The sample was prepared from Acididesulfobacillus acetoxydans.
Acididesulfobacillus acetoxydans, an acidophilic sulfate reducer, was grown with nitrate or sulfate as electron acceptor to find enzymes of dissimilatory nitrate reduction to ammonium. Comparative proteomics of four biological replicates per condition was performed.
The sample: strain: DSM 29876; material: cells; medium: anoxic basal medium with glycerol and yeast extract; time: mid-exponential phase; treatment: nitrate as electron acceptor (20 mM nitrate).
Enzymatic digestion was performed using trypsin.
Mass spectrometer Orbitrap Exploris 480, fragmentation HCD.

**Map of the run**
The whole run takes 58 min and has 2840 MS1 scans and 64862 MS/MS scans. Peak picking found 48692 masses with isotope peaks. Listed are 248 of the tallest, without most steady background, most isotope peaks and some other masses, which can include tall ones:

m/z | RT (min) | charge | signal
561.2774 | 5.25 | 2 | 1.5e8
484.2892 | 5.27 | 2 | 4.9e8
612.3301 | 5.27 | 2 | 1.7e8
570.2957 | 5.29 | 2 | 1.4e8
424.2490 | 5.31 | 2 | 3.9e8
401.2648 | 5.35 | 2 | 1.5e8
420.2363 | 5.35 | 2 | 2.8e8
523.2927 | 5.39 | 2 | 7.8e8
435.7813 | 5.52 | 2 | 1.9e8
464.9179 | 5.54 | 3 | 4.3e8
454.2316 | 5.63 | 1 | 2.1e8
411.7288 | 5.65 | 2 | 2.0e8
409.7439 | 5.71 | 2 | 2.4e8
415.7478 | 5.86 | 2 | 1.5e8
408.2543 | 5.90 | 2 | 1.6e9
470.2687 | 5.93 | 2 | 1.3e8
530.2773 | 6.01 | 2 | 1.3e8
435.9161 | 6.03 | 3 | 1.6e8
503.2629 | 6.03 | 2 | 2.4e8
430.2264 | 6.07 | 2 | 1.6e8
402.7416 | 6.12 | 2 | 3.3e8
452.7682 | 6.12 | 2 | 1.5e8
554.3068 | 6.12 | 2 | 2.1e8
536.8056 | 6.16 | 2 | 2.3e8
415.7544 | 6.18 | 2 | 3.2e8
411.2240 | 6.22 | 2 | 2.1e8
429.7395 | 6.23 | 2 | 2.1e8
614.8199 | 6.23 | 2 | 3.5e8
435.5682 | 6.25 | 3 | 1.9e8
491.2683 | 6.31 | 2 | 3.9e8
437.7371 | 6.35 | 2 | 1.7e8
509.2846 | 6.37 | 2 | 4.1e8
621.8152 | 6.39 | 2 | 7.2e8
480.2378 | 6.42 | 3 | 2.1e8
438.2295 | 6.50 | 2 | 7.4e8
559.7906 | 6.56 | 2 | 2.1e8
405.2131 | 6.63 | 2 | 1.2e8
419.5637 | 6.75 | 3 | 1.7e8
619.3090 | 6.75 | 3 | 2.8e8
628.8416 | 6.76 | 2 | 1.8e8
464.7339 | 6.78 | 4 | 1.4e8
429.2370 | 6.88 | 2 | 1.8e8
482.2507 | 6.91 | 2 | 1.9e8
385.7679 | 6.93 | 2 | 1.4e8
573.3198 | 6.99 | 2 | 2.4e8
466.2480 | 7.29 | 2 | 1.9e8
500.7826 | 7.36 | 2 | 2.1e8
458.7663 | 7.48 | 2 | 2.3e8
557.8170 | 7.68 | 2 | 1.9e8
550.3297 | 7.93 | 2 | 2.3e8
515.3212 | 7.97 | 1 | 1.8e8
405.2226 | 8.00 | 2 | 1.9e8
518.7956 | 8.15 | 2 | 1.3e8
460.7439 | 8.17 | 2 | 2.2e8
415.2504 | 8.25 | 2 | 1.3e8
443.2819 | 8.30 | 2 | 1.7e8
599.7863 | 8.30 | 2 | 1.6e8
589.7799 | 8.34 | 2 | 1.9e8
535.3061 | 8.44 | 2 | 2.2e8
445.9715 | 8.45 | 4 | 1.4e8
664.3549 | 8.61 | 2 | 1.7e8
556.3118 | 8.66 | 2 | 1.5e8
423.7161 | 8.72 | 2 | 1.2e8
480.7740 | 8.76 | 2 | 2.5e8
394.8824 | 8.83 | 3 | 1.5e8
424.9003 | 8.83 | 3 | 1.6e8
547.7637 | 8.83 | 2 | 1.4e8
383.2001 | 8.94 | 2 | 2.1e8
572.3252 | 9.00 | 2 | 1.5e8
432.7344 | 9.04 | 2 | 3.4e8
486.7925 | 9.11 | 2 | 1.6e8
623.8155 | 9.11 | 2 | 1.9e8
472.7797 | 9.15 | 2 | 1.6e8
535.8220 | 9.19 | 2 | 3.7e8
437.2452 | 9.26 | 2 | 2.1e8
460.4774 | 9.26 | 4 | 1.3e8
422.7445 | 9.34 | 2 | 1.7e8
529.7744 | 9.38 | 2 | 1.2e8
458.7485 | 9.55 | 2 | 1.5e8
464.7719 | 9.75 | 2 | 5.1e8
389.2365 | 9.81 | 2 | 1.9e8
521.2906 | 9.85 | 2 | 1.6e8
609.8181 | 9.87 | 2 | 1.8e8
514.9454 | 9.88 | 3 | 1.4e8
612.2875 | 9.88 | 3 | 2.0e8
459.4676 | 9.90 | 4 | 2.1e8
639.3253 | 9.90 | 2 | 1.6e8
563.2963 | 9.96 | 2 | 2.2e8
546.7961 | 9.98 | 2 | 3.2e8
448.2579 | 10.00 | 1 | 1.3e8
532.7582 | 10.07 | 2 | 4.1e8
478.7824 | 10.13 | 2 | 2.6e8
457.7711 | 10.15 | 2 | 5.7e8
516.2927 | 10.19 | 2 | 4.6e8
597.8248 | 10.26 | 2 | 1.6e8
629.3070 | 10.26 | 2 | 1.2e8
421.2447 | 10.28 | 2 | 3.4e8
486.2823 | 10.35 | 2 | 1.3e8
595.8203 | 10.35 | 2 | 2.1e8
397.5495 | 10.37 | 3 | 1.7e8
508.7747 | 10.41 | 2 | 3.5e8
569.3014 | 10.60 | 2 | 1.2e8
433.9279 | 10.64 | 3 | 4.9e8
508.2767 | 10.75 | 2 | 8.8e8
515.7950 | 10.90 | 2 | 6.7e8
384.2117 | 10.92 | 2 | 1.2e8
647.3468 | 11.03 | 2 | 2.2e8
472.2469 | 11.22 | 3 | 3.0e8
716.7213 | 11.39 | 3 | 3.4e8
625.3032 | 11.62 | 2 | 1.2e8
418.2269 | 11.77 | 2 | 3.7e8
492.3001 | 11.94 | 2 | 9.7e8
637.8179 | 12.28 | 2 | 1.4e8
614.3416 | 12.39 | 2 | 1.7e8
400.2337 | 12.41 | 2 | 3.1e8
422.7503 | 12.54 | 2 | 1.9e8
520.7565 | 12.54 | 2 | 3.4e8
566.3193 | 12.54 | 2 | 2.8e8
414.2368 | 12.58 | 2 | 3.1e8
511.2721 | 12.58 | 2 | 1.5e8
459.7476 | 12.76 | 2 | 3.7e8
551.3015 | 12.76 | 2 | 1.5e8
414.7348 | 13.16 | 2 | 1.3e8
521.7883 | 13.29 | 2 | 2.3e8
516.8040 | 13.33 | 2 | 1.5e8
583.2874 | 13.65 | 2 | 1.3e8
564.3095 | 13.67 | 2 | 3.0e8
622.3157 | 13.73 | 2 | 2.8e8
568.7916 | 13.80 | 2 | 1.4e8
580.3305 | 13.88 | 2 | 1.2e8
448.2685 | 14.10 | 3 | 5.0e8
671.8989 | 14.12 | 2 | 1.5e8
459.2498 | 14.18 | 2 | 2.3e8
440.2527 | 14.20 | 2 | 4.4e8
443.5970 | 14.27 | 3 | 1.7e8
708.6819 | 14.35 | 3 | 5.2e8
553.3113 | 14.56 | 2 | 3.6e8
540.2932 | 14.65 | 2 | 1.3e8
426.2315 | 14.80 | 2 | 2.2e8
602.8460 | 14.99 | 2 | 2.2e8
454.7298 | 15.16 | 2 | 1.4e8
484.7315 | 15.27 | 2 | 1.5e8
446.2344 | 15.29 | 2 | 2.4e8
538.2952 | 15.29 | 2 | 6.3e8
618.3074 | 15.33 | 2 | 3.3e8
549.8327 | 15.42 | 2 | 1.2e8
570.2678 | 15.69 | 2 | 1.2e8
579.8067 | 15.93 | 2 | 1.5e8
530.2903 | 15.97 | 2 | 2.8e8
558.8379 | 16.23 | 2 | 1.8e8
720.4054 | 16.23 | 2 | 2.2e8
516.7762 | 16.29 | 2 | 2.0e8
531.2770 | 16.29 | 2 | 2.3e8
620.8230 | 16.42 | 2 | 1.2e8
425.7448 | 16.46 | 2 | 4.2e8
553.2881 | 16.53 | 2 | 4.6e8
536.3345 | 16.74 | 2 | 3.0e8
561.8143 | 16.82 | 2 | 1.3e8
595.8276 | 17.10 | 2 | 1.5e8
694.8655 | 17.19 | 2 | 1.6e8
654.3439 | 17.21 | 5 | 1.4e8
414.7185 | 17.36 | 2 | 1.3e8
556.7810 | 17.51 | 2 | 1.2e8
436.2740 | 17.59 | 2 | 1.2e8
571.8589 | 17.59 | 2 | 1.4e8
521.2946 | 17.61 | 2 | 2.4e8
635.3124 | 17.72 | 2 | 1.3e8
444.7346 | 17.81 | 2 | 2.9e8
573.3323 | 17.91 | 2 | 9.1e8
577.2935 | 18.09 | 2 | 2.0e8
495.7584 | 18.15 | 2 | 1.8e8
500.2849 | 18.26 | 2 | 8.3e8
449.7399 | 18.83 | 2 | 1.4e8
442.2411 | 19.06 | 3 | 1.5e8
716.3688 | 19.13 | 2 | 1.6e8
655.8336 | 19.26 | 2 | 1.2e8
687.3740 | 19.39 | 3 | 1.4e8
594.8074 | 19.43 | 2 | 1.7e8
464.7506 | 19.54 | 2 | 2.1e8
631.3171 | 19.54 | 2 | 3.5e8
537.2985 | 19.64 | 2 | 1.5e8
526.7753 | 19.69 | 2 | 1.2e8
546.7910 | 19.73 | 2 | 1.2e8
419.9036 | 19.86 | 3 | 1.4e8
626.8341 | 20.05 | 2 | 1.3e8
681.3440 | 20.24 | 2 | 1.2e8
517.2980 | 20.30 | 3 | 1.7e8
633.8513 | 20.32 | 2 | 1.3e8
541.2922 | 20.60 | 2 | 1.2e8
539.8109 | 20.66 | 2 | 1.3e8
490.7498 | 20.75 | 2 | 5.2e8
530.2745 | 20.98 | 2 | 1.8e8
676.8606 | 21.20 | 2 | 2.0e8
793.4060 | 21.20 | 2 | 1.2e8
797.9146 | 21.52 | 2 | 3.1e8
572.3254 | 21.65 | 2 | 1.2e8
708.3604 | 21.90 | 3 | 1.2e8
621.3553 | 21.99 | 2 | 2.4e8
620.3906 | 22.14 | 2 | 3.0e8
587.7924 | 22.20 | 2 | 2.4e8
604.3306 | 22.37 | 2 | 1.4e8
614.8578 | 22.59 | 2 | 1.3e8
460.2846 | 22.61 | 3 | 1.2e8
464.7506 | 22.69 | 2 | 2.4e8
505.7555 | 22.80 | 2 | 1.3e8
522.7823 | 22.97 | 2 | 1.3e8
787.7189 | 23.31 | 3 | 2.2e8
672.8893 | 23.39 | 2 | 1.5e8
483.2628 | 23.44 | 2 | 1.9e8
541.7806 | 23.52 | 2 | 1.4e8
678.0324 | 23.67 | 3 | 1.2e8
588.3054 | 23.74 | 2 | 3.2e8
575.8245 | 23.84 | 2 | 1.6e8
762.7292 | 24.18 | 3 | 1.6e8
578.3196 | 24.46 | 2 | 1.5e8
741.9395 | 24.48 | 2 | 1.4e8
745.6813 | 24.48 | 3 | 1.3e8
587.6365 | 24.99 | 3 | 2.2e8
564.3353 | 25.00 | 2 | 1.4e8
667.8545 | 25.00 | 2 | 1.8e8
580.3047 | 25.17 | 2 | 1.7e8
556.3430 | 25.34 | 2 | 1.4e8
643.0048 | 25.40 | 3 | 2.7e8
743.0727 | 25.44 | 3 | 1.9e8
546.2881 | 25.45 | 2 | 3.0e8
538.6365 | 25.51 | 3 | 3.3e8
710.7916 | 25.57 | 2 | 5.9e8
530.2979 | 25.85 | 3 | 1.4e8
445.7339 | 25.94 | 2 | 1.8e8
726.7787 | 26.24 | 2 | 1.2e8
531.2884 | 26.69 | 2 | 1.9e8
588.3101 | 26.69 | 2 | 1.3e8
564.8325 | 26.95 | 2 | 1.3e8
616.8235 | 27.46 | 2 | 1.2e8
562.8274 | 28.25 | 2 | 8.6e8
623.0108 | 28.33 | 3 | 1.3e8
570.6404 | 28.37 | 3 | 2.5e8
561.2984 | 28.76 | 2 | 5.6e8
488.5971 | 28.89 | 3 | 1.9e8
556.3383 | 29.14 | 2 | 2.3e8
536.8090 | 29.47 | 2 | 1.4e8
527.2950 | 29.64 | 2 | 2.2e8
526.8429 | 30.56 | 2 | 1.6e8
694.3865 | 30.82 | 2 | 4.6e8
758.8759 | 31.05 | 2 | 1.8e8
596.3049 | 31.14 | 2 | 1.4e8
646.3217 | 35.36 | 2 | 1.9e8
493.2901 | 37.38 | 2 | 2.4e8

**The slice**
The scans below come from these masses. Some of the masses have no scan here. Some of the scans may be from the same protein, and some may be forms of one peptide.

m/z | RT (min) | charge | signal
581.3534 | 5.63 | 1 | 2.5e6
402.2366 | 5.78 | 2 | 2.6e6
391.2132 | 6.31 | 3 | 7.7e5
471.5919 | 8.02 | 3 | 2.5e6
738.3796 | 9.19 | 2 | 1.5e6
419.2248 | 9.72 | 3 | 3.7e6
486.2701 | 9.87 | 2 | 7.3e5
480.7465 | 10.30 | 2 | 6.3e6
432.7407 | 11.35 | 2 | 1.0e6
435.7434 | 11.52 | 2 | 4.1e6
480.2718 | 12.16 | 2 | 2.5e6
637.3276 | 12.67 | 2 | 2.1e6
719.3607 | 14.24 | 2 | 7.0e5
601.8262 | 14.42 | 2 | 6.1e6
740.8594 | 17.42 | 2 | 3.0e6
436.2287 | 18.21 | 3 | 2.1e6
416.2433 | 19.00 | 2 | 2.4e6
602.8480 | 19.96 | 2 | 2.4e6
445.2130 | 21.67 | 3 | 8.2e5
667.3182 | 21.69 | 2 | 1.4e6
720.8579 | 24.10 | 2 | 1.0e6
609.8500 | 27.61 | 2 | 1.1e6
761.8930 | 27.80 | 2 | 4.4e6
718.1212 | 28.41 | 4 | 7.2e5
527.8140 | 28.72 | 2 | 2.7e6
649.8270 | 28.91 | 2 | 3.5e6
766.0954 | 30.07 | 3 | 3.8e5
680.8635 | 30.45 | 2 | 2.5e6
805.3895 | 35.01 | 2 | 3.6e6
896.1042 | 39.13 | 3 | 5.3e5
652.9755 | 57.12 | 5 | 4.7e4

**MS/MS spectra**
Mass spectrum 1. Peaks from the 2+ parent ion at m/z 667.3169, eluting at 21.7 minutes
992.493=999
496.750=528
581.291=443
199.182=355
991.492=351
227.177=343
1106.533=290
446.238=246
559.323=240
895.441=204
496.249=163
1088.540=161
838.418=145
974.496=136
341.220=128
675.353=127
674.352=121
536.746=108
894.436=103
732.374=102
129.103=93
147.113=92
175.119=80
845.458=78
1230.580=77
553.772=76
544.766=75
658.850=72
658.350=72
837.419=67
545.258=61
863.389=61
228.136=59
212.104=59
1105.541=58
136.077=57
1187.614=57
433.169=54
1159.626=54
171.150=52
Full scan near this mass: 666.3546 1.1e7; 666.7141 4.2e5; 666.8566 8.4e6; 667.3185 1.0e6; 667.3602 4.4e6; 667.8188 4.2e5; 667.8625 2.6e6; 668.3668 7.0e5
Peptide: GDFREDLYYR
Conf.: 0.60
Could also be: -
Protein: RNA polymerase sigma factor 54 interaction domain protein (DEACI_2528, A0A8S0W3N3), if the peptide is right
Ion assignments: y1 (175.12) | y8++ (581.29) | immonium Y (136.08)
Further peaks fit a co-eluting peptide: ILNPGYDLPSSR, charge 2, m/z 666.35; its peaks: b2 (227.18) | b3 (341.22) | y4 (446.24) | y5 (559.32) | y8 (894.44)

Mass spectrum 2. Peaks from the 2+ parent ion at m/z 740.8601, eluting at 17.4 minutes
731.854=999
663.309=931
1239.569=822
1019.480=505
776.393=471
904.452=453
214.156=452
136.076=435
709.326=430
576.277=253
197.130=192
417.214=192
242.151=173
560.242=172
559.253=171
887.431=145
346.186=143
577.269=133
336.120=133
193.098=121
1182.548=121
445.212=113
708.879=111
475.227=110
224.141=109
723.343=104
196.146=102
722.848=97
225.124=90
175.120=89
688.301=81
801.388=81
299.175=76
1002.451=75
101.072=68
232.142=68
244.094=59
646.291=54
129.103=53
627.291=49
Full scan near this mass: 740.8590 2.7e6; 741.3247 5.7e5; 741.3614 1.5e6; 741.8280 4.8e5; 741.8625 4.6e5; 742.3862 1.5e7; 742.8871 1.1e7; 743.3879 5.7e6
Peptide: QLGYDQLSTENGR
Conf.: 0.99
Could also be: -
Protein: Phosphatidylethanolamine N-methyltransferase (DEACI_2484, A0A8S0Y393)
Ion assignments: y1 (175.12) | y2 (232.14) | y3 (346.19) | y4 (475.23) | y5 (576.28) | y6 (663.31) | y7 (776.39) | y8 (904.45) | y9 (1019.48) | y10 (1182.55) | y11 (1239.57) | b2 (242.15) | b3 (299.18) | b5 (577.27) | y9-NH3 (1002.45) | b2-H2O (224.14) | b2-NH3 (225.12) | b4-NH3 (445.21) | b5-H2O (559.25) | b5-NH3 (560.24) | b6-NH3 (688.30) | b7-NH3 (801.39) | b8-H2O (887.43) | a1 (101.07) | a2 (214.16) | parent-H2O++ (731.85) | int. DQ (244.09) | int. GYD (336.12) | immonium Y (136.08)

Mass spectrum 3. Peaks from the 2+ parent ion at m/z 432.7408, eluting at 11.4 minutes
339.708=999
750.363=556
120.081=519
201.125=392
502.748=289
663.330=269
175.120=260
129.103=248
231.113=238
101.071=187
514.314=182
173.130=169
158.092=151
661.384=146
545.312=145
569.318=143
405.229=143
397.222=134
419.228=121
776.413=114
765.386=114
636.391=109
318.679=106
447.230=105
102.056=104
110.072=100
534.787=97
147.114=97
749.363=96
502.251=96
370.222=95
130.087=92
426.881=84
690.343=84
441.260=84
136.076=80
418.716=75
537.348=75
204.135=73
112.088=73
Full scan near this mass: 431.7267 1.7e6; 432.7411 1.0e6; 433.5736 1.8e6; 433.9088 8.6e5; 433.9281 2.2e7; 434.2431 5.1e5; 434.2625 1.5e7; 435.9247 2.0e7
Peptide: none found

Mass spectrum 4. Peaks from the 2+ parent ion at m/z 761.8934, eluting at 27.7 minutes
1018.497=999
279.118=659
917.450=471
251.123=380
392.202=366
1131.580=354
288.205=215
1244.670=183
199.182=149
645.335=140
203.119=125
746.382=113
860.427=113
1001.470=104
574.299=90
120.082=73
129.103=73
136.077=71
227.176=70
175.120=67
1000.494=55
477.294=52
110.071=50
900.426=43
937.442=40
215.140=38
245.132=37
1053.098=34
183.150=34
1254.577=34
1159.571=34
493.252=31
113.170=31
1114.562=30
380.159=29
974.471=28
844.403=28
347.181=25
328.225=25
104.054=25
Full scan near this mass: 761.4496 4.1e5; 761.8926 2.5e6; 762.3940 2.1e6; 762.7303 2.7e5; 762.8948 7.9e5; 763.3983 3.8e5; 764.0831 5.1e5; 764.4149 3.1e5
Peptide: FMLITGNTAGNDLR
Conf.: 0.99
Could also be: -
Protein: Valine--tRNA ligase (valS, A0A8S0XA20)
Ion assignments: y1 (175.12) | y2 (288.21) | y5 (574.30) | y6 (645.34) | y7 (746.38) | y8 (860.43) | y9 (917.45) | y10 (1018.50) | y11 (1131.58) | y12 (1244.67) | b2 (279.12) | b3 (392.20) | y9-NH3 (900.43) | y10-H2O (1000.49) | y10-NH3 (1001.47) | y11-NH3 (1114.56) | a2 (251.12) | int. LI-CO (199.18) | int. IT (215.14) | int. LI (227.18) | int. ML (245.13) | int. LIT (328.23) | immonium M (104.05) | immonium F (120.08)

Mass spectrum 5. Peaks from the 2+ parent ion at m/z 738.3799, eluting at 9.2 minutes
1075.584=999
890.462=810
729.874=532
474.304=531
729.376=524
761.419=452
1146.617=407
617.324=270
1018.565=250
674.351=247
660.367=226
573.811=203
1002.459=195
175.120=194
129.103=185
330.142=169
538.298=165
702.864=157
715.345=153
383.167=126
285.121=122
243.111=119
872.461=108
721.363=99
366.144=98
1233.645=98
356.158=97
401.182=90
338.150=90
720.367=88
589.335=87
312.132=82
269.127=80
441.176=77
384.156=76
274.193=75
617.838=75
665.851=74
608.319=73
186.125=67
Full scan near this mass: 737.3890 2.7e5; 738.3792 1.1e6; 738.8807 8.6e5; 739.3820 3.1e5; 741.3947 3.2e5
Peptide: AGNSAGKETADSLVR
Conf.: 0.99
Could also be: -
Protein: Oxidoreductase domain protein (DEACI_0761, A0A8S0WW90)
Ion assignments: y1 (175.12) | y2 (274.19) | y4 (474.30) | y5 (589.34) | y6 (660.37) | y7 (761.42) | y8 (890.46) | y9 (1018.57) | y10 (1075.58) | y10++ (538.30) | y11 (1146.62) | y11++ (573.81) | y12 (1233.65) | y12++ (617.32) | y13++ (674.35) | y14++ (702.86) | b3 (243.11) | b4 (330.14) | b5 (401.18) | b8 (715.35) | b11 (1002.46) | y8-H2O (872.46) | y12-H2O++ (608.32) | y13-NH3++ (665.85) | b4-H2O (312.13) | b5-H2O (383.17) | b5-NH3 (384.16) | b6-NH3 (441.18) | parent-H2O++ (729.38) | parent-NH3++ (729.87) | int. GK (186.13)

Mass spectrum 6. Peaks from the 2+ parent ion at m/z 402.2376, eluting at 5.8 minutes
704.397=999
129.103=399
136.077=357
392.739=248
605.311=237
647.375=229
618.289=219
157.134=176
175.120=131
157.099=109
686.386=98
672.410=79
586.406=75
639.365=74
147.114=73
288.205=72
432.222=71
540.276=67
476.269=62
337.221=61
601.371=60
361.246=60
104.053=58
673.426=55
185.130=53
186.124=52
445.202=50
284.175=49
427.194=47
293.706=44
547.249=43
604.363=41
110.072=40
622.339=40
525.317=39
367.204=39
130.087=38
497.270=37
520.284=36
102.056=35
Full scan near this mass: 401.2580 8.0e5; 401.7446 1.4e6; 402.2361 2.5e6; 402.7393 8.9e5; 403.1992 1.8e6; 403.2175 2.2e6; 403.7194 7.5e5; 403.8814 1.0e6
Peptide: VGGTQTIK
Conf.: 0.99
Could also be: -
Protein: RNA polymerase sigma factor 54 interaction domain protein (DEACI_2528, A0A8S0W3N3)
Ion assignments: y1 (147.11) | y3 (361.25) | y6 (647.38) | y7 (704.40) | b2 (157.10) | y1-NH3 (130.09) | y7-H2O (686.39) | a2 (129.10) | a3 (186.12)

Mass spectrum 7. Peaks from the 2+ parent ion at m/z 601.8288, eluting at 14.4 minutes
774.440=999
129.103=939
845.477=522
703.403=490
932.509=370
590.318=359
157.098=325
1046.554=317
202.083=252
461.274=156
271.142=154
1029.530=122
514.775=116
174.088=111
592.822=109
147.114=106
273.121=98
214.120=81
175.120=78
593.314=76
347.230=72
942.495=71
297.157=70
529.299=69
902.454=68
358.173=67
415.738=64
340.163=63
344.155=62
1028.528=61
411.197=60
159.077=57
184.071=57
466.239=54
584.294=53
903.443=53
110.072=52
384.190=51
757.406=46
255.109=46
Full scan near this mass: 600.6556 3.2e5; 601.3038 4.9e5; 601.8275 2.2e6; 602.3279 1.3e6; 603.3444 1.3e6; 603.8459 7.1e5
Peptide: GVNSAALENTVK
Conf.: 0.99
Could also be: -
Protein: Oxidoreductase domain protein (DEACI_0761, A0A8S0WW90)
Ion assignments: y1 (147.11) | y3 (347.23) | y4 (461.27) | y5 (590.32) | y6 (703.40) | y7 (774.44) | y8 (845.48) | y9 (932.51) | y10 (1046.55) | b2 (157.10) | b3 (271.14) | b4 (358.17) | y10-NH3 (1029.53) | y10-H2O++ (514.78) | b4-H2O (340.16) | b5-H2O (411.20) | a2 (129.10) | parent-H2O++ (592.82) | parent-NH3++ (593.31) | int. SA (159.08) | int. NS-CO (174.09) | int. NS-H2O (184.07) | int. NS (202.08) | int. VN (214.12) | int. NSA-H2O (255.11) | int. NSA (273.12)

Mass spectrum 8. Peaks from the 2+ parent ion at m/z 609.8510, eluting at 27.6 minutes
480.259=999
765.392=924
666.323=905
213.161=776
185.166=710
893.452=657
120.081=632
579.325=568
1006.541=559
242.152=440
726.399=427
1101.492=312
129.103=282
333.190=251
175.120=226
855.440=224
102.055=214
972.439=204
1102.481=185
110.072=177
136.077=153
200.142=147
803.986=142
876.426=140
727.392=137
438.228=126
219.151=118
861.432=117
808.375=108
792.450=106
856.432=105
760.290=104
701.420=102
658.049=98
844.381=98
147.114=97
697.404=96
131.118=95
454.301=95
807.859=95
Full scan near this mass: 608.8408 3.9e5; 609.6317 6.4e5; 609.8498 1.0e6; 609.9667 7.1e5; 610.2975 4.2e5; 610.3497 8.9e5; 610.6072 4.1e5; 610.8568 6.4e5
Peptide: VLLQVGEFSAR
Conf.: 0.99
Could also be: -
Protein: Phosphatidylethanolamine N-methyltransferase (DEACI_2484, A0A8S0Y393)
Ion assignments: y1 (175.12) | y3 (333.19) | y4 (480.26) | y6 (666.32) | y7 (765.39) | y8 (893.45) | y9 (1006.54) | b2 (213.16) | b4 (454.30) | y8-NH3 (876.43) | y8-H2O++ (438.23) | a2 (185.17) | int. LQ (242.15) | immonium E (102.06) | immonium F (120.08)

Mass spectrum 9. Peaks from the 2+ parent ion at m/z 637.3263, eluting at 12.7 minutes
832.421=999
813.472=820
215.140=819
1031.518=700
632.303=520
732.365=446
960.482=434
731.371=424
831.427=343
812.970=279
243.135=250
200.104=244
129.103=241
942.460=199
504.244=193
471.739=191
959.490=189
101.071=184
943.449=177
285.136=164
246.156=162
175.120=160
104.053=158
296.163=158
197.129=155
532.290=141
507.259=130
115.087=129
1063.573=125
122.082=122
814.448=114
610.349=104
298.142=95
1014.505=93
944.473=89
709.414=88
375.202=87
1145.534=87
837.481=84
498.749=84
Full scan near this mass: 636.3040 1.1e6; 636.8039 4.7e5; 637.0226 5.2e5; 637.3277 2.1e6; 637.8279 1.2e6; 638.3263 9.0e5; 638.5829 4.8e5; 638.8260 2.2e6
Peptide: EIAQTVQEEAR
Conf.: 0.99
Could also be: -
Protein: Valine--tRNA ligase (valS, A0A8S0XA20)
Ion assignments: y1 (175.12) | y2 (246.16) | y3 (375.20) | y4 (504.24) | y5 (632.30) | y6 (731.37) | y7 (832.42) | y8 (960.48) | y9 (1031.52) | b2 (243.14) | y8-NH3 (943.45) | y8-H2O++ (471.74) | y9-H2O++ (507.26) | b3-H2O (296.16) | a2 (215.14) | int. AQ (200.10) | immonium Q (101.07)

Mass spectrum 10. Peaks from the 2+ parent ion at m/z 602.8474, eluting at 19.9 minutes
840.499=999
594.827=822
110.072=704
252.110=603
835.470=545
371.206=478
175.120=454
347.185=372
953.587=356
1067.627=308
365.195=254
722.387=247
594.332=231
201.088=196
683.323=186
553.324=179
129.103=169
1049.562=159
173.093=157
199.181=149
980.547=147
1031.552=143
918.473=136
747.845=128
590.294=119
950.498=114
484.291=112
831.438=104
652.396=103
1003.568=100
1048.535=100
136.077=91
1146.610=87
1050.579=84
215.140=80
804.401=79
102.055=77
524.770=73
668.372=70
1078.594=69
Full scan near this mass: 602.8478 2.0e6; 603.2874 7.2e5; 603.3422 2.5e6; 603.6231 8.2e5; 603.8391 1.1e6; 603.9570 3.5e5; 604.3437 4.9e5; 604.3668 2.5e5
Peptide: HNLPAVAVLDR
Conf.: 0.90
Could also be: -
Protein: Valine--tRNA ligase (valS, A0A8S0XA20)
Ion assignments: y1 (175.12) | y8 (840.50) | y9 (953.59) | y10 (1067.63) | b2 (252.11) | b3 (365.20) | y4-H2O (484.29) | b3-H2O (347.19) | parent-NH3++ (594.33) | immonium H (110.07)

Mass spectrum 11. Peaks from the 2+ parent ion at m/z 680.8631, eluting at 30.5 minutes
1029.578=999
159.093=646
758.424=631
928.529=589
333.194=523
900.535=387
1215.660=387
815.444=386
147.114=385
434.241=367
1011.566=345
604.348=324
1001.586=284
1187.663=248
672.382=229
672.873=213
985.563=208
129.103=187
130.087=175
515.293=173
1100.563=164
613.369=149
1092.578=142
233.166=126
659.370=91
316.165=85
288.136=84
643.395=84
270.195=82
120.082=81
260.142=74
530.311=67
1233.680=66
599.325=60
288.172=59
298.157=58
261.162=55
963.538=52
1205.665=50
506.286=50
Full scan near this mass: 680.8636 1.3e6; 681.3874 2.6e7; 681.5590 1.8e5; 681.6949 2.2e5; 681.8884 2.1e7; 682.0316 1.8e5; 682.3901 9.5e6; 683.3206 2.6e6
Peptide: IFGSDIDPEVLR
Conf.: 0.60
Could also be: -
Protein: Phosphatidylethanolamine N-methyltransferase (DEACI_2484, A0A8S0Y393), if the peptide is right
Ion assignments: y5 (613.37) | y10 (1100.56) | b2 (261.16) | a2 (233.17) | immonium F (120.08)
Further peaks fit a co-eluting peptide: RLPYLDGITWK, charge 2, m/z 681.39; its peaks: y1 (147.11) | b2 (270.20) | y2 (333.19) | y3 (434.24) | b4 (530.31) | y5 (604.35) | b5 (643.40) | b6 (758.42) | b7 (815.44) | b8 (928.53) | b9 (1029.58) | y9 (1092.58) | b10 (1215.66)

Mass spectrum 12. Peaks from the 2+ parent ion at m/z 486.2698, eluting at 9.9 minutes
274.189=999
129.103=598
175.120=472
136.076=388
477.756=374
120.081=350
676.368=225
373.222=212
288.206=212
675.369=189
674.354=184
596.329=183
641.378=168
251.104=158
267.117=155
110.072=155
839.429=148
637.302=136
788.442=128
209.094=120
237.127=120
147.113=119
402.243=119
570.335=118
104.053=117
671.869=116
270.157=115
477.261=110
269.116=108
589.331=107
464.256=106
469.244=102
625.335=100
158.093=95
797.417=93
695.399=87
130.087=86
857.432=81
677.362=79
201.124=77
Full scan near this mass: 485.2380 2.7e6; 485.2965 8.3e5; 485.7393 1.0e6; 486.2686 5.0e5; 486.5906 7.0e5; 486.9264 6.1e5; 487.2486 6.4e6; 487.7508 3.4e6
Peptide: PERLEATR
Conf.: 0.98
Could also be: -
Protein: Valine--tRNA ligase (valS, A0A8S0XA20)
Ion assignments: y1 (175.12) | y5 (589.33) | y6++ (373.22) | b5 (625.34) | b7 (797.42) | y1-NH3 (158.09) | b2-H2O (209.09) | parent-H2O++ (477.26) | parent-NH3++ (477.76)

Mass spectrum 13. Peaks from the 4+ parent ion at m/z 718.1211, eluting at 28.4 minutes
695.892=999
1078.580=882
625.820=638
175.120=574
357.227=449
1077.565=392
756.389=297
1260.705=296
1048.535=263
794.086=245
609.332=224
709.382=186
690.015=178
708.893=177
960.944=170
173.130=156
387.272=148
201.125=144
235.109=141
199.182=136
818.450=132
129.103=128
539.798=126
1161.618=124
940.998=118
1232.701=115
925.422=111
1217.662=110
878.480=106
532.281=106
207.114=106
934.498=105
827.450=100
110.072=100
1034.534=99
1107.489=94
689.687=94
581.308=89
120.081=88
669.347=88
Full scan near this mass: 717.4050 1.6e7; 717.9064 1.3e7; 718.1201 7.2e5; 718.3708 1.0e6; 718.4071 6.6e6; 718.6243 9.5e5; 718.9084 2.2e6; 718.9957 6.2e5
Peptide: SDSTVLISGESGTGKELFAHAIHAASQR
Conf.: 0.90
Could also be: -
Protein: RNA polymerase sigma factor 54 interaction domain protein (DEACI_2528, A0A8S0W3N3)
Ion assignments: y1 (175.12) | y5 (532.28) | y6 (669.35) | y15++ (818.45) | y18++ (941.00) | y20+++ (689.69) | y22+++ (756.39) | y23+++ (794.09) | immonium H (110.07) | immonium F (120.08) | y20+++ 13C (690.02)

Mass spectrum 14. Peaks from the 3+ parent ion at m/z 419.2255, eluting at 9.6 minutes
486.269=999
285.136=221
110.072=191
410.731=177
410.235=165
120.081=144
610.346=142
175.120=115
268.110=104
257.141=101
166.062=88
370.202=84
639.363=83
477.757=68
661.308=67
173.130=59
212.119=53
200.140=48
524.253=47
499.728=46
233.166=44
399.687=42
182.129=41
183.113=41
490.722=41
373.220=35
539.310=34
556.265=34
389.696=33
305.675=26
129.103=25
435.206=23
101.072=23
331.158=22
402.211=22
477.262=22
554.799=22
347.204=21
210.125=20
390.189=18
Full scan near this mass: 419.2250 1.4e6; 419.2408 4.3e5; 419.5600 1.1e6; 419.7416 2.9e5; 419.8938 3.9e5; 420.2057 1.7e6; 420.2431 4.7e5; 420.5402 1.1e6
Peptide: FHPERLEATR
Conf.: 0.99
Could also be: -
Protein: Valine--tRNA ligase (valS, A0A8S0XA20)
Ion assignments: y1 (175.12) | y3 (347.20) | y6++ (373.22) | y8++ (486.27) | y9++ (554.80) | y9+++ (370.20) | b2 (285.14) | y8-H2O++ (477.26) | y8-NH3++ (477.76) | a2 (257.14) | immonium H (110.07) | immonium F (120.08)

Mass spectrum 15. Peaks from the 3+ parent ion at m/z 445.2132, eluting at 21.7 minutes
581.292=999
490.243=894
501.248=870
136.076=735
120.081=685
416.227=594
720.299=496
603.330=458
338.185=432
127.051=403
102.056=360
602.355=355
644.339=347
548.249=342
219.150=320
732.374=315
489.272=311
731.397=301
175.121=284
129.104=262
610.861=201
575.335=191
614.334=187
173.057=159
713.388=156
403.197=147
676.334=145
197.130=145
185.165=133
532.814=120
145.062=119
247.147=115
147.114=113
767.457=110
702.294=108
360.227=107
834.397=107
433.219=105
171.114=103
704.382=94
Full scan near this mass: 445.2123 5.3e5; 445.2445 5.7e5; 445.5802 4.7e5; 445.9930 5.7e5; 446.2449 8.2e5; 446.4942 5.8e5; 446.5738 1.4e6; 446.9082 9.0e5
Peptide: GDFREDLYYR
Conf.: 0.99
Could also be: -
Protein: RNA polymerase sigma factor 54 interaction domain protein (DEACI_2528, A0A8S0W3N3)
Ion assignments: y1 (175.12) | y2 (338.19) | y3 (501.25) | y4 (614.33) | y8++ (581.29) | b2 (173.06) | b6 (720.30) | b6-H2O (702.29) | a2 (145.06) | int. DFRE (548.25) | immonium E (102.06) | immonium F (120.08) | immonium Y (136.08)
Further peaks fit a co-eluting peptide: RFEGLEIENVK, charge 3, m/z 445.24; its peaks: y1 (147.11) | y3 (360.23) | b3 (433.22) | y4 (489.27) | b4 (490.24) | y5 (602.36) | b5 (603.33) | y6 (731.40) | b6 (732.37)

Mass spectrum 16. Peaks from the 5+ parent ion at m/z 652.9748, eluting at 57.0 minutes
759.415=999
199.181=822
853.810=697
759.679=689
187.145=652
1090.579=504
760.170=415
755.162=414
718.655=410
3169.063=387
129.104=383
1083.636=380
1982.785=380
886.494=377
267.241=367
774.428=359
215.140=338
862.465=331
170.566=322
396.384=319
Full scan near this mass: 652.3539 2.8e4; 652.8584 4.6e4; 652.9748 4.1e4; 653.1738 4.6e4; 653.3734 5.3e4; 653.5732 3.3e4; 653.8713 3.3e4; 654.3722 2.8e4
Peptide: unassigned

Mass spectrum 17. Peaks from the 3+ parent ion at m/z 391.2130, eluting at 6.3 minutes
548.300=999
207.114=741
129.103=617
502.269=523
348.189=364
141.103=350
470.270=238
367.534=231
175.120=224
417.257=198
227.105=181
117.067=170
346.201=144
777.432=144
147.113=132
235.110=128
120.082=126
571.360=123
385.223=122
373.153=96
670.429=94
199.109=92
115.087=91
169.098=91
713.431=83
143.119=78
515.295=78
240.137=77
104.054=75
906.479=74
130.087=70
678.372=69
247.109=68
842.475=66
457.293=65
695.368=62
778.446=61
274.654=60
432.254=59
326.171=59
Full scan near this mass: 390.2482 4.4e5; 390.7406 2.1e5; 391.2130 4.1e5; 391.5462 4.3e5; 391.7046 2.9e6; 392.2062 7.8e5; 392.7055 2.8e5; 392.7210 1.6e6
Peptide: APPEVVM(+15.99)KER
Conf.: 0.99
Could also be: -
Protein: Valine--tRNA ligase (valS, A0A8S0XA20)
Ion assignments: y1 (175.12) | y3 (432.25) | y5 (678.37) | y6 (777.43) | y7 (906.48) | y8++ (502.27) | y9+++ (367.53) | b2 (169.10) | y4-CH4SO (515.30) | y6-CH4SO (713.43) | y7-CH4SO (842.48) | y8-CH4SO++ (470.27) | a2 (141.10) | int. PEV (326.17) | immonium M (104.05)

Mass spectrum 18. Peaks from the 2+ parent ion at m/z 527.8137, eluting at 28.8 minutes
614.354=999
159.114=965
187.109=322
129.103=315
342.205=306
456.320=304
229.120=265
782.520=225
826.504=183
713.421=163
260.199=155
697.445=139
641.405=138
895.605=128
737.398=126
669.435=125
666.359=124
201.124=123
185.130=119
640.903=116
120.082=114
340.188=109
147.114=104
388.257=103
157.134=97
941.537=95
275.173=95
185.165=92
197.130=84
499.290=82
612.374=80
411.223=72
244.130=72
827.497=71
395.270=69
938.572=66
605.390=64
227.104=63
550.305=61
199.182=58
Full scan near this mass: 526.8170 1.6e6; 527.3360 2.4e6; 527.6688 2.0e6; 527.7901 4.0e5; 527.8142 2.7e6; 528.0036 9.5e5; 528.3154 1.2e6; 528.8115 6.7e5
Peptide: LDLVPELAGK
Conf.: 0.99
Could also be: -
Protein: Valine--tRNA ligase (valS, A0A8S0XA20)
Ion assignments: y1 (147.11) | y3 (275.17) | y4 (388.26) | y6 (614.35) | y7 (713.42) | y8 (826.50) | y9 (941.54) | b2 (229.12) | b3 (342.21) | y1-H2O (129.10) | y2-NH3 (187.11) | y5-H2O (499.29) | a2 (201.12) | int. LA-CO (157.13) | int. LA (185.13) | int. VP (197.13) | int. PE (227.10) | int. PEL (340.19) | int. PELA (411.22)
Further peaks fit a co-eluting peptide: SVLAADKIINVPVLK, charge 3, m/z 527.33; its peaks: y2 (260.20) | y4 (456.32) | y6 (669.44) | y7 (782.52) | y8 (895.61)

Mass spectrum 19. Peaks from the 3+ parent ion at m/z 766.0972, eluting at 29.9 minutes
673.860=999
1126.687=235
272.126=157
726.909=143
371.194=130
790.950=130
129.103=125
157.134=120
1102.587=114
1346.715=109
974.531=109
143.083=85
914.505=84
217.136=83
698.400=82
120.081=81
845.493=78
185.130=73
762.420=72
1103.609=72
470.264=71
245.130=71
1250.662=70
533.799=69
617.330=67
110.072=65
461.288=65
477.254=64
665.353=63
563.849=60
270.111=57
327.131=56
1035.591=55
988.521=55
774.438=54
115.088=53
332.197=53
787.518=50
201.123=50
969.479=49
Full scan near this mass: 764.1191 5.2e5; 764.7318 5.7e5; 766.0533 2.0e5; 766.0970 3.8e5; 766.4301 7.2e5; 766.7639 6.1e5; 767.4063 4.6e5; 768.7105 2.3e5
Peptide: AAEVVFVGAGPGDPELITLKGQK
Conf.: 0.99
Could also be: -
Protein: Cobalt-precorrin-4 C(11)-methyltransferase (DEACI_2575, A0A8S0WPG7)
Ion assignments: y3 (332.20) | y7 (787.52) | y10 (1126.69) | y10++ (563.85) | y13++ (698.40) | y14++ (726.91) | y15++ (762.42) | y16++ (790.95) | b2 (143.08) | b3 (272.13) | b4 (371.19) | b5 (470.26) | b6 (617.33) | y1-H2O (129.10) | b20-NH3++ (974.53) | a2 (115.09) | int. PGD (270.11) | int. GPGD (327.13) | immonium F (120.08)

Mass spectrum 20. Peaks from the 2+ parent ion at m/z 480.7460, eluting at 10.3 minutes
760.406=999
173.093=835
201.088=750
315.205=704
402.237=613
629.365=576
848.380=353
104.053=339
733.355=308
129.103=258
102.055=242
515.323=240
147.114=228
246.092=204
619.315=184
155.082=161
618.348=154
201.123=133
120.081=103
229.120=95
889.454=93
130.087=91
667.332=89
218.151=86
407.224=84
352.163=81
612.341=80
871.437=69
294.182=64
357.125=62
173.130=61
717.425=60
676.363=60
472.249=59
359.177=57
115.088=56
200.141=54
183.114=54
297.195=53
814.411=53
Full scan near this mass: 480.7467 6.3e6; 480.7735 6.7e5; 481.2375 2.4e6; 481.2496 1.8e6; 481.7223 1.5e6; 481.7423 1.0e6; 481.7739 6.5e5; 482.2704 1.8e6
Peptide: AEMNISPAK
Conf.: 0.99
Could also be: -
Protein: Valine--tRNA ligase (valS, A0A8S0XA20)
Ion assignments: y1 (147.11) | y2 (218.15) | y3 (315.21) | y4 (402.24) | y5 (515.32) | y6 (629.37) | y7 (760.41) | y8 (889.45) | b2 (201.09) | y1-H2O (129.10) | y1-NH3 (130.09) | y2-H2O (200.14) | y2-NH3 (201.12) | y3-H2O (297.20) | y6-NH3 (612.34) | y8-H2O (871.44) | a2 (173.09) | int. MN (246.09) | int. MNI (359.18) | immonium E (102.06) | immonium M (104.05)

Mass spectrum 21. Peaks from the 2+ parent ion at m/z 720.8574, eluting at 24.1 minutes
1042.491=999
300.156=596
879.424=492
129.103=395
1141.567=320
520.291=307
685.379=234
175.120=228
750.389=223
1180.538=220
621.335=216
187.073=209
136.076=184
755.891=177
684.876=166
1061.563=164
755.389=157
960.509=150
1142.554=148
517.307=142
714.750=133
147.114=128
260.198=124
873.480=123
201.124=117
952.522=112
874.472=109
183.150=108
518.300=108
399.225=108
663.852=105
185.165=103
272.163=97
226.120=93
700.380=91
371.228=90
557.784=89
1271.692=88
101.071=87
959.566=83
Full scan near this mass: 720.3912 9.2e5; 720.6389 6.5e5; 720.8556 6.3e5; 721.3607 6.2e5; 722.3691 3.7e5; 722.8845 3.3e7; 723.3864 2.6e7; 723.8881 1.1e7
Peptide: GEIVYEETPTFR
Conf.: 0.99
Could also be: -
Protein: Oxidoreductase domain protein (DEACI_0761, A0A8S0WW90)
Ion assignments: y1 (175.12) | y4 (520.29) | y5 (621.34) | y6 (750.39) | y7 (879.42) | y8 (1042.49) | y9 (1141.57) | b2 (187.07) | b3 (300.16) | b4 (399.23) | a3 (272.16) | immonium Y (136.08)
Further peaks fit a co-eluting peptide: KLEGSDKPQMPIGQPPLTSDQIQTIR, charge 4, m/z 720.14; its peaks: b3 (371.23) | y7 (873.48) | y8 (960.51) | y9 (1061.56)

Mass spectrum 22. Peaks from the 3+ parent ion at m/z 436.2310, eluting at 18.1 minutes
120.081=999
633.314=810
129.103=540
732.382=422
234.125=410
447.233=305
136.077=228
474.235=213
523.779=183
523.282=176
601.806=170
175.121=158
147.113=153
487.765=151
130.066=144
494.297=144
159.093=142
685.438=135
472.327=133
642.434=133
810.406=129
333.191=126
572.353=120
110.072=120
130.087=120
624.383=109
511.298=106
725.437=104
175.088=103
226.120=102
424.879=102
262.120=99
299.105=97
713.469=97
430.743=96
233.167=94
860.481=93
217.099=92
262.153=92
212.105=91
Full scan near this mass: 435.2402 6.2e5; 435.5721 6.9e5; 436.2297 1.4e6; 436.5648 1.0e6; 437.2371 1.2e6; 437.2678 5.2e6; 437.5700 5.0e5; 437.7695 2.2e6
Peptide: NFANKVWNASR
Conf.: 0.99
Could also be: -
Protein: Valine--tRNA ligase (valS, A0A8S0XA20)
Ion assignments: y1 (175.12) | y2 (262.15) | y3 (333.19) | y4 (447.23) | y5 (633.31) | y6 (732.38) | y7 (860.48) | y7++ (430.74) | y8++ (487.77) | y9++ (523.28) | b2 (262.12) | a2 (234.13) | immonium F (120.08) | immonium W (159.09) | y9++ 13C (523.78)

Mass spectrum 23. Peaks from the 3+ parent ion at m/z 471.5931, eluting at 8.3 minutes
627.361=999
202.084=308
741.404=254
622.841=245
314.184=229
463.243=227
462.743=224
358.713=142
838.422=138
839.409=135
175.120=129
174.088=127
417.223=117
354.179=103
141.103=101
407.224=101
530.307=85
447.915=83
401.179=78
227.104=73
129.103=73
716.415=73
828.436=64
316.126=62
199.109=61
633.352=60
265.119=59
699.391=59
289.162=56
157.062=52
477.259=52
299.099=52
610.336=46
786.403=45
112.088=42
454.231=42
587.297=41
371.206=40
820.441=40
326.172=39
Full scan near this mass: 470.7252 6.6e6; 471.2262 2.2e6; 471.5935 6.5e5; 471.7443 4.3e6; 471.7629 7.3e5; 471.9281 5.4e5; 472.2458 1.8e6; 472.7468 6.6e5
Peptide: APPEVVMKEREK
Conf.: 0.60
Could also be: -
Protein: Valine--tRNA ligase (valS, A0A8S0XA20), if the peptide is right
Ion assignments: y6 (820.44) | y10++ (622.84) | y11+++ (447.92) | y1-H2O (129.10) | a2 (141.10) | immonium R-NH3 (112.09)
Further peaks fit a co-eluting peptide: NSNPLQNR, charge 2, m/z 471.74; its peaks: y1 (175.12) | b2 (202.08) | y2 (289.16) | b3 (316.13) | y3 (417.22) | y4 (530.31) | y5 (627.36) | y6 (741.40) | y7 (828.44)

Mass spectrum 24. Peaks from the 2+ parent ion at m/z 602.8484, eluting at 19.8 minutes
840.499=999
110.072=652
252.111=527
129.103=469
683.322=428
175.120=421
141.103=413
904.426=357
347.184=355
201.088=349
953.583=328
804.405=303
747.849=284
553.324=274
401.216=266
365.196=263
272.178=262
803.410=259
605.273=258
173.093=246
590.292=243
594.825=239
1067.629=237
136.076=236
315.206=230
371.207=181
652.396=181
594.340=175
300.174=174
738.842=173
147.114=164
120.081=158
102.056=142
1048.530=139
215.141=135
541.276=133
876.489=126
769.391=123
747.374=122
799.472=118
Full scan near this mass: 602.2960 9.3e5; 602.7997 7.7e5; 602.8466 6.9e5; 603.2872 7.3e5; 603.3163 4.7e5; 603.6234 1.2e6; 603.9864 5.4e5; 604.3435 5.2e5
The same precursor as scan 10 and at about the same time. Shared peaks include that scan's b2, b3, y1, y8, y9 and y10.
Peptide: HNLPAVAVLDR
Conf.: 0.90
Could also be: -
Protein: Valine--tRNA ligase (valS, A0A8S0XA20)
Ion assignments: y1 (175.12) | y8 (840.50) | y9 (953.58) | y10 (1067.63) | b2 (252.11) | b3 (365.20) | b3-H2O (347.18) | parent-NH3++ (594.34) | immonium H (110.07)
Further peaks fit a co-eluting peptide: AEIEGEMGDSHVGLHAR, charge 3, m/z 603.29; its peaks: b2 (201.09) | y5 (553.32) | y6 (652.40) | y8 (876.49) | y10 (1048.53)

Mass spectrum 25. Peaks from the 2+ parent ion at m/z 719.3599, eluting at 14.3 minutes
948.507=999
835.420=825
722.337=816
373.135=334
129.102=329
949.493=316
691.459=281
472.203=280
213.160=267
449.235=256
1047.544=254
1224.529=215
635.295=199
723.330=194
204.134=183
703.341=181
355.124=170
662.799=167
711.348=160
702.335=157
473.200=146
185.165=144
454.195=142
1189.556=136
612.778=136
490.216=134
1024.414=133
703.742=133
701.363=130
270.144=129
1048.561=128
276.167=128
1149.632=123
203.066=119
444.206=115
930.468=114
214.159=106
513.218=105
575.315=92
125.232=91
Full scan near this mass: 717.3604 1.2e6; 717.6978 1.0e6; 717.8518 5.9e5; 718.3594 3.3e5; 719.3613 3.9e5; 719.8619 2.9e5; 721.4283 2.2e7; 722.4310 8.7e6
Peptide: SDSTVLISGESGTGK
Conf.: 0.99
Could also be: -
Protein: RNA polymerase sigma factor 54 interaction domain protein (DEACI_2528, A0A8S0W3N3)
Ion assignments: y2 (204.13) | y5 (449.24) | y7 (635.30) | y8 (722.34) | y9 (835.42) | y10 (948.51) | b2 (203.07) | b5 (490.22) | y1-H2O (129.10) | b4-H2O (373.14) | b5-H2O (472.20) | int. VL-CO (185.17) | int. VL (213.16)

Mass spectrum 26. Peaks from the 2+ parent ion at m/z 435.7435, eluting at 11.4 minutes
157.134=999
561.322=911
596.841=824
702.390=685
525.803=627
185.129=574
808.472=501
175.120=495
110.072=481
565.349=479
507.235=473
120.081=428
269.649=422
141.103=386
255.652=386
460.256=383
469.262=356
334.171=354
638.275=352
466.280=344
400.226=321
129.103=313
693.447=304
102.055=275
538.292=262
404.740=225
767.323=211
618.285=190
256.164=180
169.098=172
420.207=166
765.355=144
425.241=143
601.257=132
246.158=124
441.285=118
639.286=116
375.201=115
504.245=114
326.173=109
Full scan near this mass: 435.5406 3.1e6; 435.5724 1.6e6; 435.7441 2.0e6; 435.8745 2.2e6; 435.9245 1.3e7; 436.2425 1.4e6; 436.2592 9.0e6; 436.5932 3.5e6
Peptide: APPEVVMK
Conf.: 0.90
Could also be: -
Protein: Valine--tRNA ligase (valS, A0A8S0XA20)
Ion assignments: y6 (702.39) | y7++ (400.23) | b2 (169.10) | y1-H2O (129.10) | a2 (141.10) | immonium E (102.06)
Further peaks fit a co-eluting peptide: AKQIVFNEEAR, charge 3, m/z 435.57; its peaks: y1 (175.12) | y2 (246.16) | y3 (375.20) | b4 (441.29) | y5 (618.29) | y6 (765.36)

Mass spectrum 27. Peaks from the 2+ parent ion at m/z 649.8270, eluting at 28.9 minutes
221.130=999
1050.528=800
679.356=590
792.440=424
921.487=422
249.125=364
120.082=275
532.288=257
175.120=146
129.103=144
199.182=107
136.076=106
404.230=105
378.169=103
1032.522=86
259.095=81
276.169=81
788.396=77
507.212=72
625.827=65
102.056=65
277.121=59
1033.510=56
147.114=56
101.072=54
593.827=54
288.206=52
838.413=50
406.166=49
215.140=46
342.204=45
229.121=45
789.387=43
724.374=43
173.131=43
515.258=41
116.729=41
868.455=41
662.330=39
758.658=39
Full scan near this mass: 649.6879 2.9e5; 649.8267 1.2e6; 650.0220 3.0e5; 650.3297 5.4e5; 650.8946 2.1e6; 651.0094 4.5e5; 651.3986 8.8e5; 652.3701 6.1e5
Peptide: TFEELFQQTR
Conf.: 0.99
Could also be: -
Protein: Phosphatidylethanolamine N-methyltransferase (DEACI_2484, A0A8S0Y393)
Ion assignments: y1 (175.12) | y2 (276.17) | y3 (404.23) | y4 (532.29) | y5 (679.36) | y6 (792.44) | y7 (921.49) | y8 (1050.53) | b2 (249.13) | b3 (378.17) | b4 (507.21) | y4-NH3 (515.26) | y5-NH3 (662.33) | y8-H2O (1032.52) | y8-NH3 (1033.51) | a2 (221.13) | int. EE (259.10) | int. FE (277.12) | int. FEE (406.17) | immonium Q (101.07) | immonium E (102.06) | immonium F (120.08)

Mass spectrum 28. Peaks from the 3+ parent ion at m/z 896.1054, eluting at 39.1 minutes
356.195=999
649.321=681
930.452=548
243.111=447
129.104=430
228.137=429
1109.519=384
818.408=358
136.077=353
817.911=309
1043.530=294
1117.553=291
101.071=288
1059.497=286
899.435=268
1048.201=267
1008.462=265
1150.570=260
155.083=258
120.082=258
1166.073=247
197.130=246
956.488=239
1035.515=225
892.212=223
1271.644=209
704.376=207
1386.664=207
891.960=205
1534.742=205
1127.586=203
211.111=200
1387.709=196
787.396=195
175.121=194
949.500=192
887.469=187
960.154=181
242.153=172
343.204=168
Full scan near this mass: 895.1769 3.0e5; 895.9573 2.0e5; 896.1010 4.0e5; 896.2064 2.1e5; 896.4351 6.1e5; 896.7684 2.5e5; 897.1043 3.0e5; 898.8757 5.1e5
Peptide: INQITTSMYTFDDILGSHPEFEK
Conf.: 0.90
Could also be: -
Protein: RNA polymerase sigma factor 54 interaction domain protein (DEACI_2528, A0A8S0W3N3)
Ion assignments: y5 (649.32) | y8 (930.45) | y9 (1043.53) | y11 (1271.64) | y12 (1386.66) | y14++ (817.91) | y15++ (899.44) | y17++ (1008.46) | y19++ (1109.52) | y20++ (1166.07) | b2 (228.14) | b3 (356.20) | y1-H2O (129.10) | b2-NH3 (211.11) | b19-NH3++ (1059.50) | int. QI (242.15) | int. NQ (243.11) | int. QIT (343.20) | immonium Q (101.07) | immonium F (120.08) | immonium Y (136.08) | y14++ 13C (818.41)

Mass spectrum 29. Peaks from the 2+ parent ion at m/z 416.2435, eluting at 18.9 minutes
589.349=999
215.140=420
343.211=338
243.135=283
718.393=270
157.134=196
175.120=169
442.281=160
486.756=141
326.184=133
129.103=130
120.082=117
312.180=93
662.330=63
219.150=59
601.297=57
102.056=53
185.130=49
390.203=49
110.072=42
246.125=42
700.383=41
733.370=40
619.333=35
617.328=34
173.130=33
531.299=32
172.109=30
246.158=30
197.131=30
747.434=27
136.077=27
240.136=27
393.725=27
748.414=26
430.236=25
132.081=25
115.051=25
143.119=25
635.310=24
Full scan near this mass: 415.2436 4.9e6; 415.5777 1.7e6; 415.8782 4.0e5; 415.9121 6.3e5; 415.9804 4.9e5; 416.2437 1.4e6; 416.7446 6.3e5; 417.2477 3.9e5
Peptide: LEFVPAR
Conf.: 0.99
Could also be: -
Protein: Valine--tRNA ligase (valS, A0A8S0XA20)
Ion assignments: y1 (175.12) | y2 (246.16) | y3 (343.21) | y4 (442.28) | y5 (589.35) | y6 (718.39) | b2 (243.14) | b3 (390.20) | y3-NH3 (326.18) | y6-H2O (700.38) | a2 (215.14) | int. VP (197.13) | immonium E (102.06) | immonium F (120.08)

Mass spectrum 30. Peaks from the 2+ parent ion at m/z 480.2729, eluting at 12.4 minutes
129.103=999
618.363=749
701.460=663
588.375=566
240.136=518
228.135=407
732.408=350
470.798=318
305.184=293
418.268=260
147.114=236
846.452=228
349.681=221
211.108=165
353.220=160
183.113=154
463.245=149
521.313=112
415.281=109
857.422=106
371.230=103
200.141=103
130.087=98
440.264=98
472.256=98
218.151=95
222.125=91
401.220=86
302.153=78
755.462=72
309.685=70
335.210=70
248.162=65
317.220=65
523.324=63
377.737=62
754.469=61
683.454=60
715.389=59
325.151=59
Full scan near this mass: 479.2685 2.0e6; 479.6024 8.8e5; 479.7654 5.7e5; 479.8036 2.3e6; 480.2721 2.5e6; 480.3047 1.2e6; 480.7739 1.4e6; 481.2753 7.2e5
Peptide: LNNPGFVAK
Conf.: 0.99
Could also be: -
Protein: Valine--tRNA ligase (valS, A0A8S0XA20)
Ion assignments: y1 (147.11) | y2 (218.15) | y3 (317.22) | y5 (521.31) | y6 (618.36) | y6++ (309.69) | y7 (732.41) | y8 (846.45) | b2 (228.14) | y1-H2O (129.10) | y1-NH3 (130.09) | b2-NH3 (211.11) | b3-NH3 (325.15) | a2 (200.14) | int. PGF (302.15) | int. PGFV (401.22) | int. PGFVA (472.26)

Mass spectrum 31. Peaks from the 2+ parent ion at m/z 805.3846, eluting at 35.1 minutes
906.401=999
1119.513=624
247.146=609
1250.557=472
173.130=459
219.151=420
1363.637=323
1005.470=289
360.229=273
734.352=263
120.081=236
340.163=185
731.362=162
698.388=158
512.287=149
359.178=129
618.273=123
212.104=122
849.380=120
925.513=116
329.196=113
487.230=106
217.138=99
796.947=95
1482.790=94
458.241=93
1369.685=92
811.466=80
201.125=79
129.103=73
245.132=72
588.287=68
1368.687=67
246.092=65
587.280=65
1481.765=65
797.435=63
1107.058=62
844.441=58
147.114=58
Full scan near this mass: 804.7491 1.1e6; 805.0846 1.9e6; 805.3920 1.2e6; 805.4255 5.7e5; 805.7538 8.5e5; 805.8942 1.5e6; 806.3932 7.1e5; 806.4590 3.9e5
Peptide: FVLMNVGDFEEGPR
Conf.: 0.90
Could also be: -
Protein: Valine--tRNA ligase (valS, A0A8S0XA20)
Ion assignments: y3 (329.20) | y4 (458.24) | y5 (587.28) | y6 (734.35) | y7 (849.38) | y8 (906.40) | y9 (1005.47) | y10 (1119.51) | y11 (1250.56) | y12 (1363.64) | b2 (247.15) | b3 (360.23) | b5-NH3 (588.29) | a2 (219.15) | int. LM-CO (217.14) | int. LM (245.13) | int. MN (246.09) | int. LMN (359.18) | immonium F (120.08)
Further peaks fit a co-eluting peptide: SIPNQFMIIDEAQNLSVHEVK, charge 3, m/z 804.75; its peaks: y1 (147.11) | b2 (201.13) | y4 (512.29) | y6 (698.39) | y8 (925.51) | y12 (1368.69) | y13 (1481.77)

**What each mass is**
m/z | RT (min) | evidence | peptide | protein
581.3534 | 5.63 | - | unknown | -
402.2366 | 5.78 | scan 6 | VGGTQTIK | RNA polymerase sigma factor 54 interaction domain protein (A0A8S0W3N3)
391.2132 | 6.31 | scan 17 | APPEVVM(+15.99)KER | valS
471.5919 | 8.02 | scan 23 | APPEVVMKEREK (uncertain) | valS, if the peptide is right
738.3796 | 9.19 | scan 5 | AGNSAGKETADSLVR | Oxidoreductase domain protein (A0A8S0WW90)
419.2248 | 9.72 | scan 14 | FHPERLEATR | valS
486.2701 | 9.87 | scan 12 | PERLEATR | valS
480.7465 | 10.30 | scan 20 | AEMNISPAK | valS
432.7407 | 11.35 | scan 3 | unknown | -
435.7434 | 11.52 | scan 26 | APPEVVMK | valS
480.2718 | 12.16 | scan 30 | LNNPGFVAK | valS
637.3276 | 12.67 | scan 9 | EIAQTVQEEAR | valS
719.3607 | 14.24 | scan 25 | SDSTVLISGESGTGK | RNA polymerase sigma factor 54 interaction domain protein (A0A8S0W3N3)
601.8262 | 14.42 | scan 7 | GVNSAALENTVK | Oxidoreductase domain protein (A0A8S0WW90)
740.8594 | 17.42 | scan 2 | QLGYDQLSTENGR | Phosphatidylethanolamine N-methyltransferase (A0A8S0Y393)
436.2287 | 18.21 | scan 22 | NFANKVWNASR | valS
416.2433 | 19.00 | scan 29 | LEFVPAR | valS
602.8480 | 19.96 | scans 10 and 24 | HNLPAVAVLDR | valS
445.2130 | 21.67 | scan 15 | GDFREDLYYR | RNA polymerase sigma factor 54 interaction domain protein (A0A8S0W3N3)
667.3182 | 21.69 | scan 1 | GDFREDLYYR (uncertain) | RNA polymerase sigma factor 54 interaction domain protein (A0A8S0W3N3), if the peptide is right
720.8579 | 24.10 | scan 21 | GEIVYEETPTFR | Oxidoreductase domain protein (A0A8S0WW90)
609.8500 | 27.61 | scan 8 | VLLQVGEFSAR | Phosphatidylethanolamine N-methyltransferase (A0A8S0Y393)
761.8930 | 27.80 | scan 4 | FMLITGNTAGNDLR | valS
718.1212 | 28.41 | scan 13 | SDSTVLISGESGTGKELFAHAIHAASQR | RNA polymerase sigma factor 54 interaction domain protein (A0A8S0W3N3)
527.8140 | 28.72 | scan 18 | LDLVPELAGK | valS
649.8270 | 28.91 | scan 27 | TFEELFQQTR | Phosphatidylethanolamine N-methyltransferase (A0A8S0Y393)
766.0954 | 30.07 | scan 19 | AAEVVFVGAGPGDPELITLKGQK | Cobalt-precorrin-4 C(11)-methyltransferase (A0A8S0WPG7)
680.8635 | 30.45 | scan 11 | IFGSDIDPEVLR (uncertain) | Phosphatidylethanolamine N-methyltransferase (A0A8S0Y393), if the peptide is right
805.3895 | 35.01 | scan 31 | FVLMNVGDFEEGPR | valS
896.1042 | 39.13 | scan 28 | INQITTSMYTFDDILGSHPEFEK | RNA polymerase sigma factor 54 interaction domain protein (A0A8S0W3N3)
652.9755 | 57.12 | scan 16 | unknown | -

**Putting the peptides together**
- Scans 2, 8 and 27: 3 peptides of Phosphatidylethanolamine N-methyltransferase (DEACI_2484, A0A8S0Y393). These scans cover residues 24-36 and 59-79 of its 395 residues. Scan 11 may belong here too.
- Scans 4, 9, 10, 12, 14, 17, 18, 20, 22, 24, 26, 29, 30 and 31: 13 peptides of Valine--tRNA ligase (valS, A0A8S0XA20). These scans cover residues 298-308, 389-395, 558-606, 775-783, 816-825, 859-869 and 874-892 of its 914 residues. Scan 23 may belong here too.
- Scans 5, 7 and 21: 3 peptides of Oxidoreductase domain protein (DEACI_0761, A0A8S0WW90). These scans cover residues 308-334 and 377-388 of its 417 residues.
- Scans 6, 13, 15, 25 and 28: 5 peptides of RNA polymerase sigma factor 54 interaction domain protein (DEACI_2528, A0A8S0W3N3). These scans cover residues 288-310, 321-348, 425-432 and 452-461 of its 607 residues. Scan 1 may belong here too.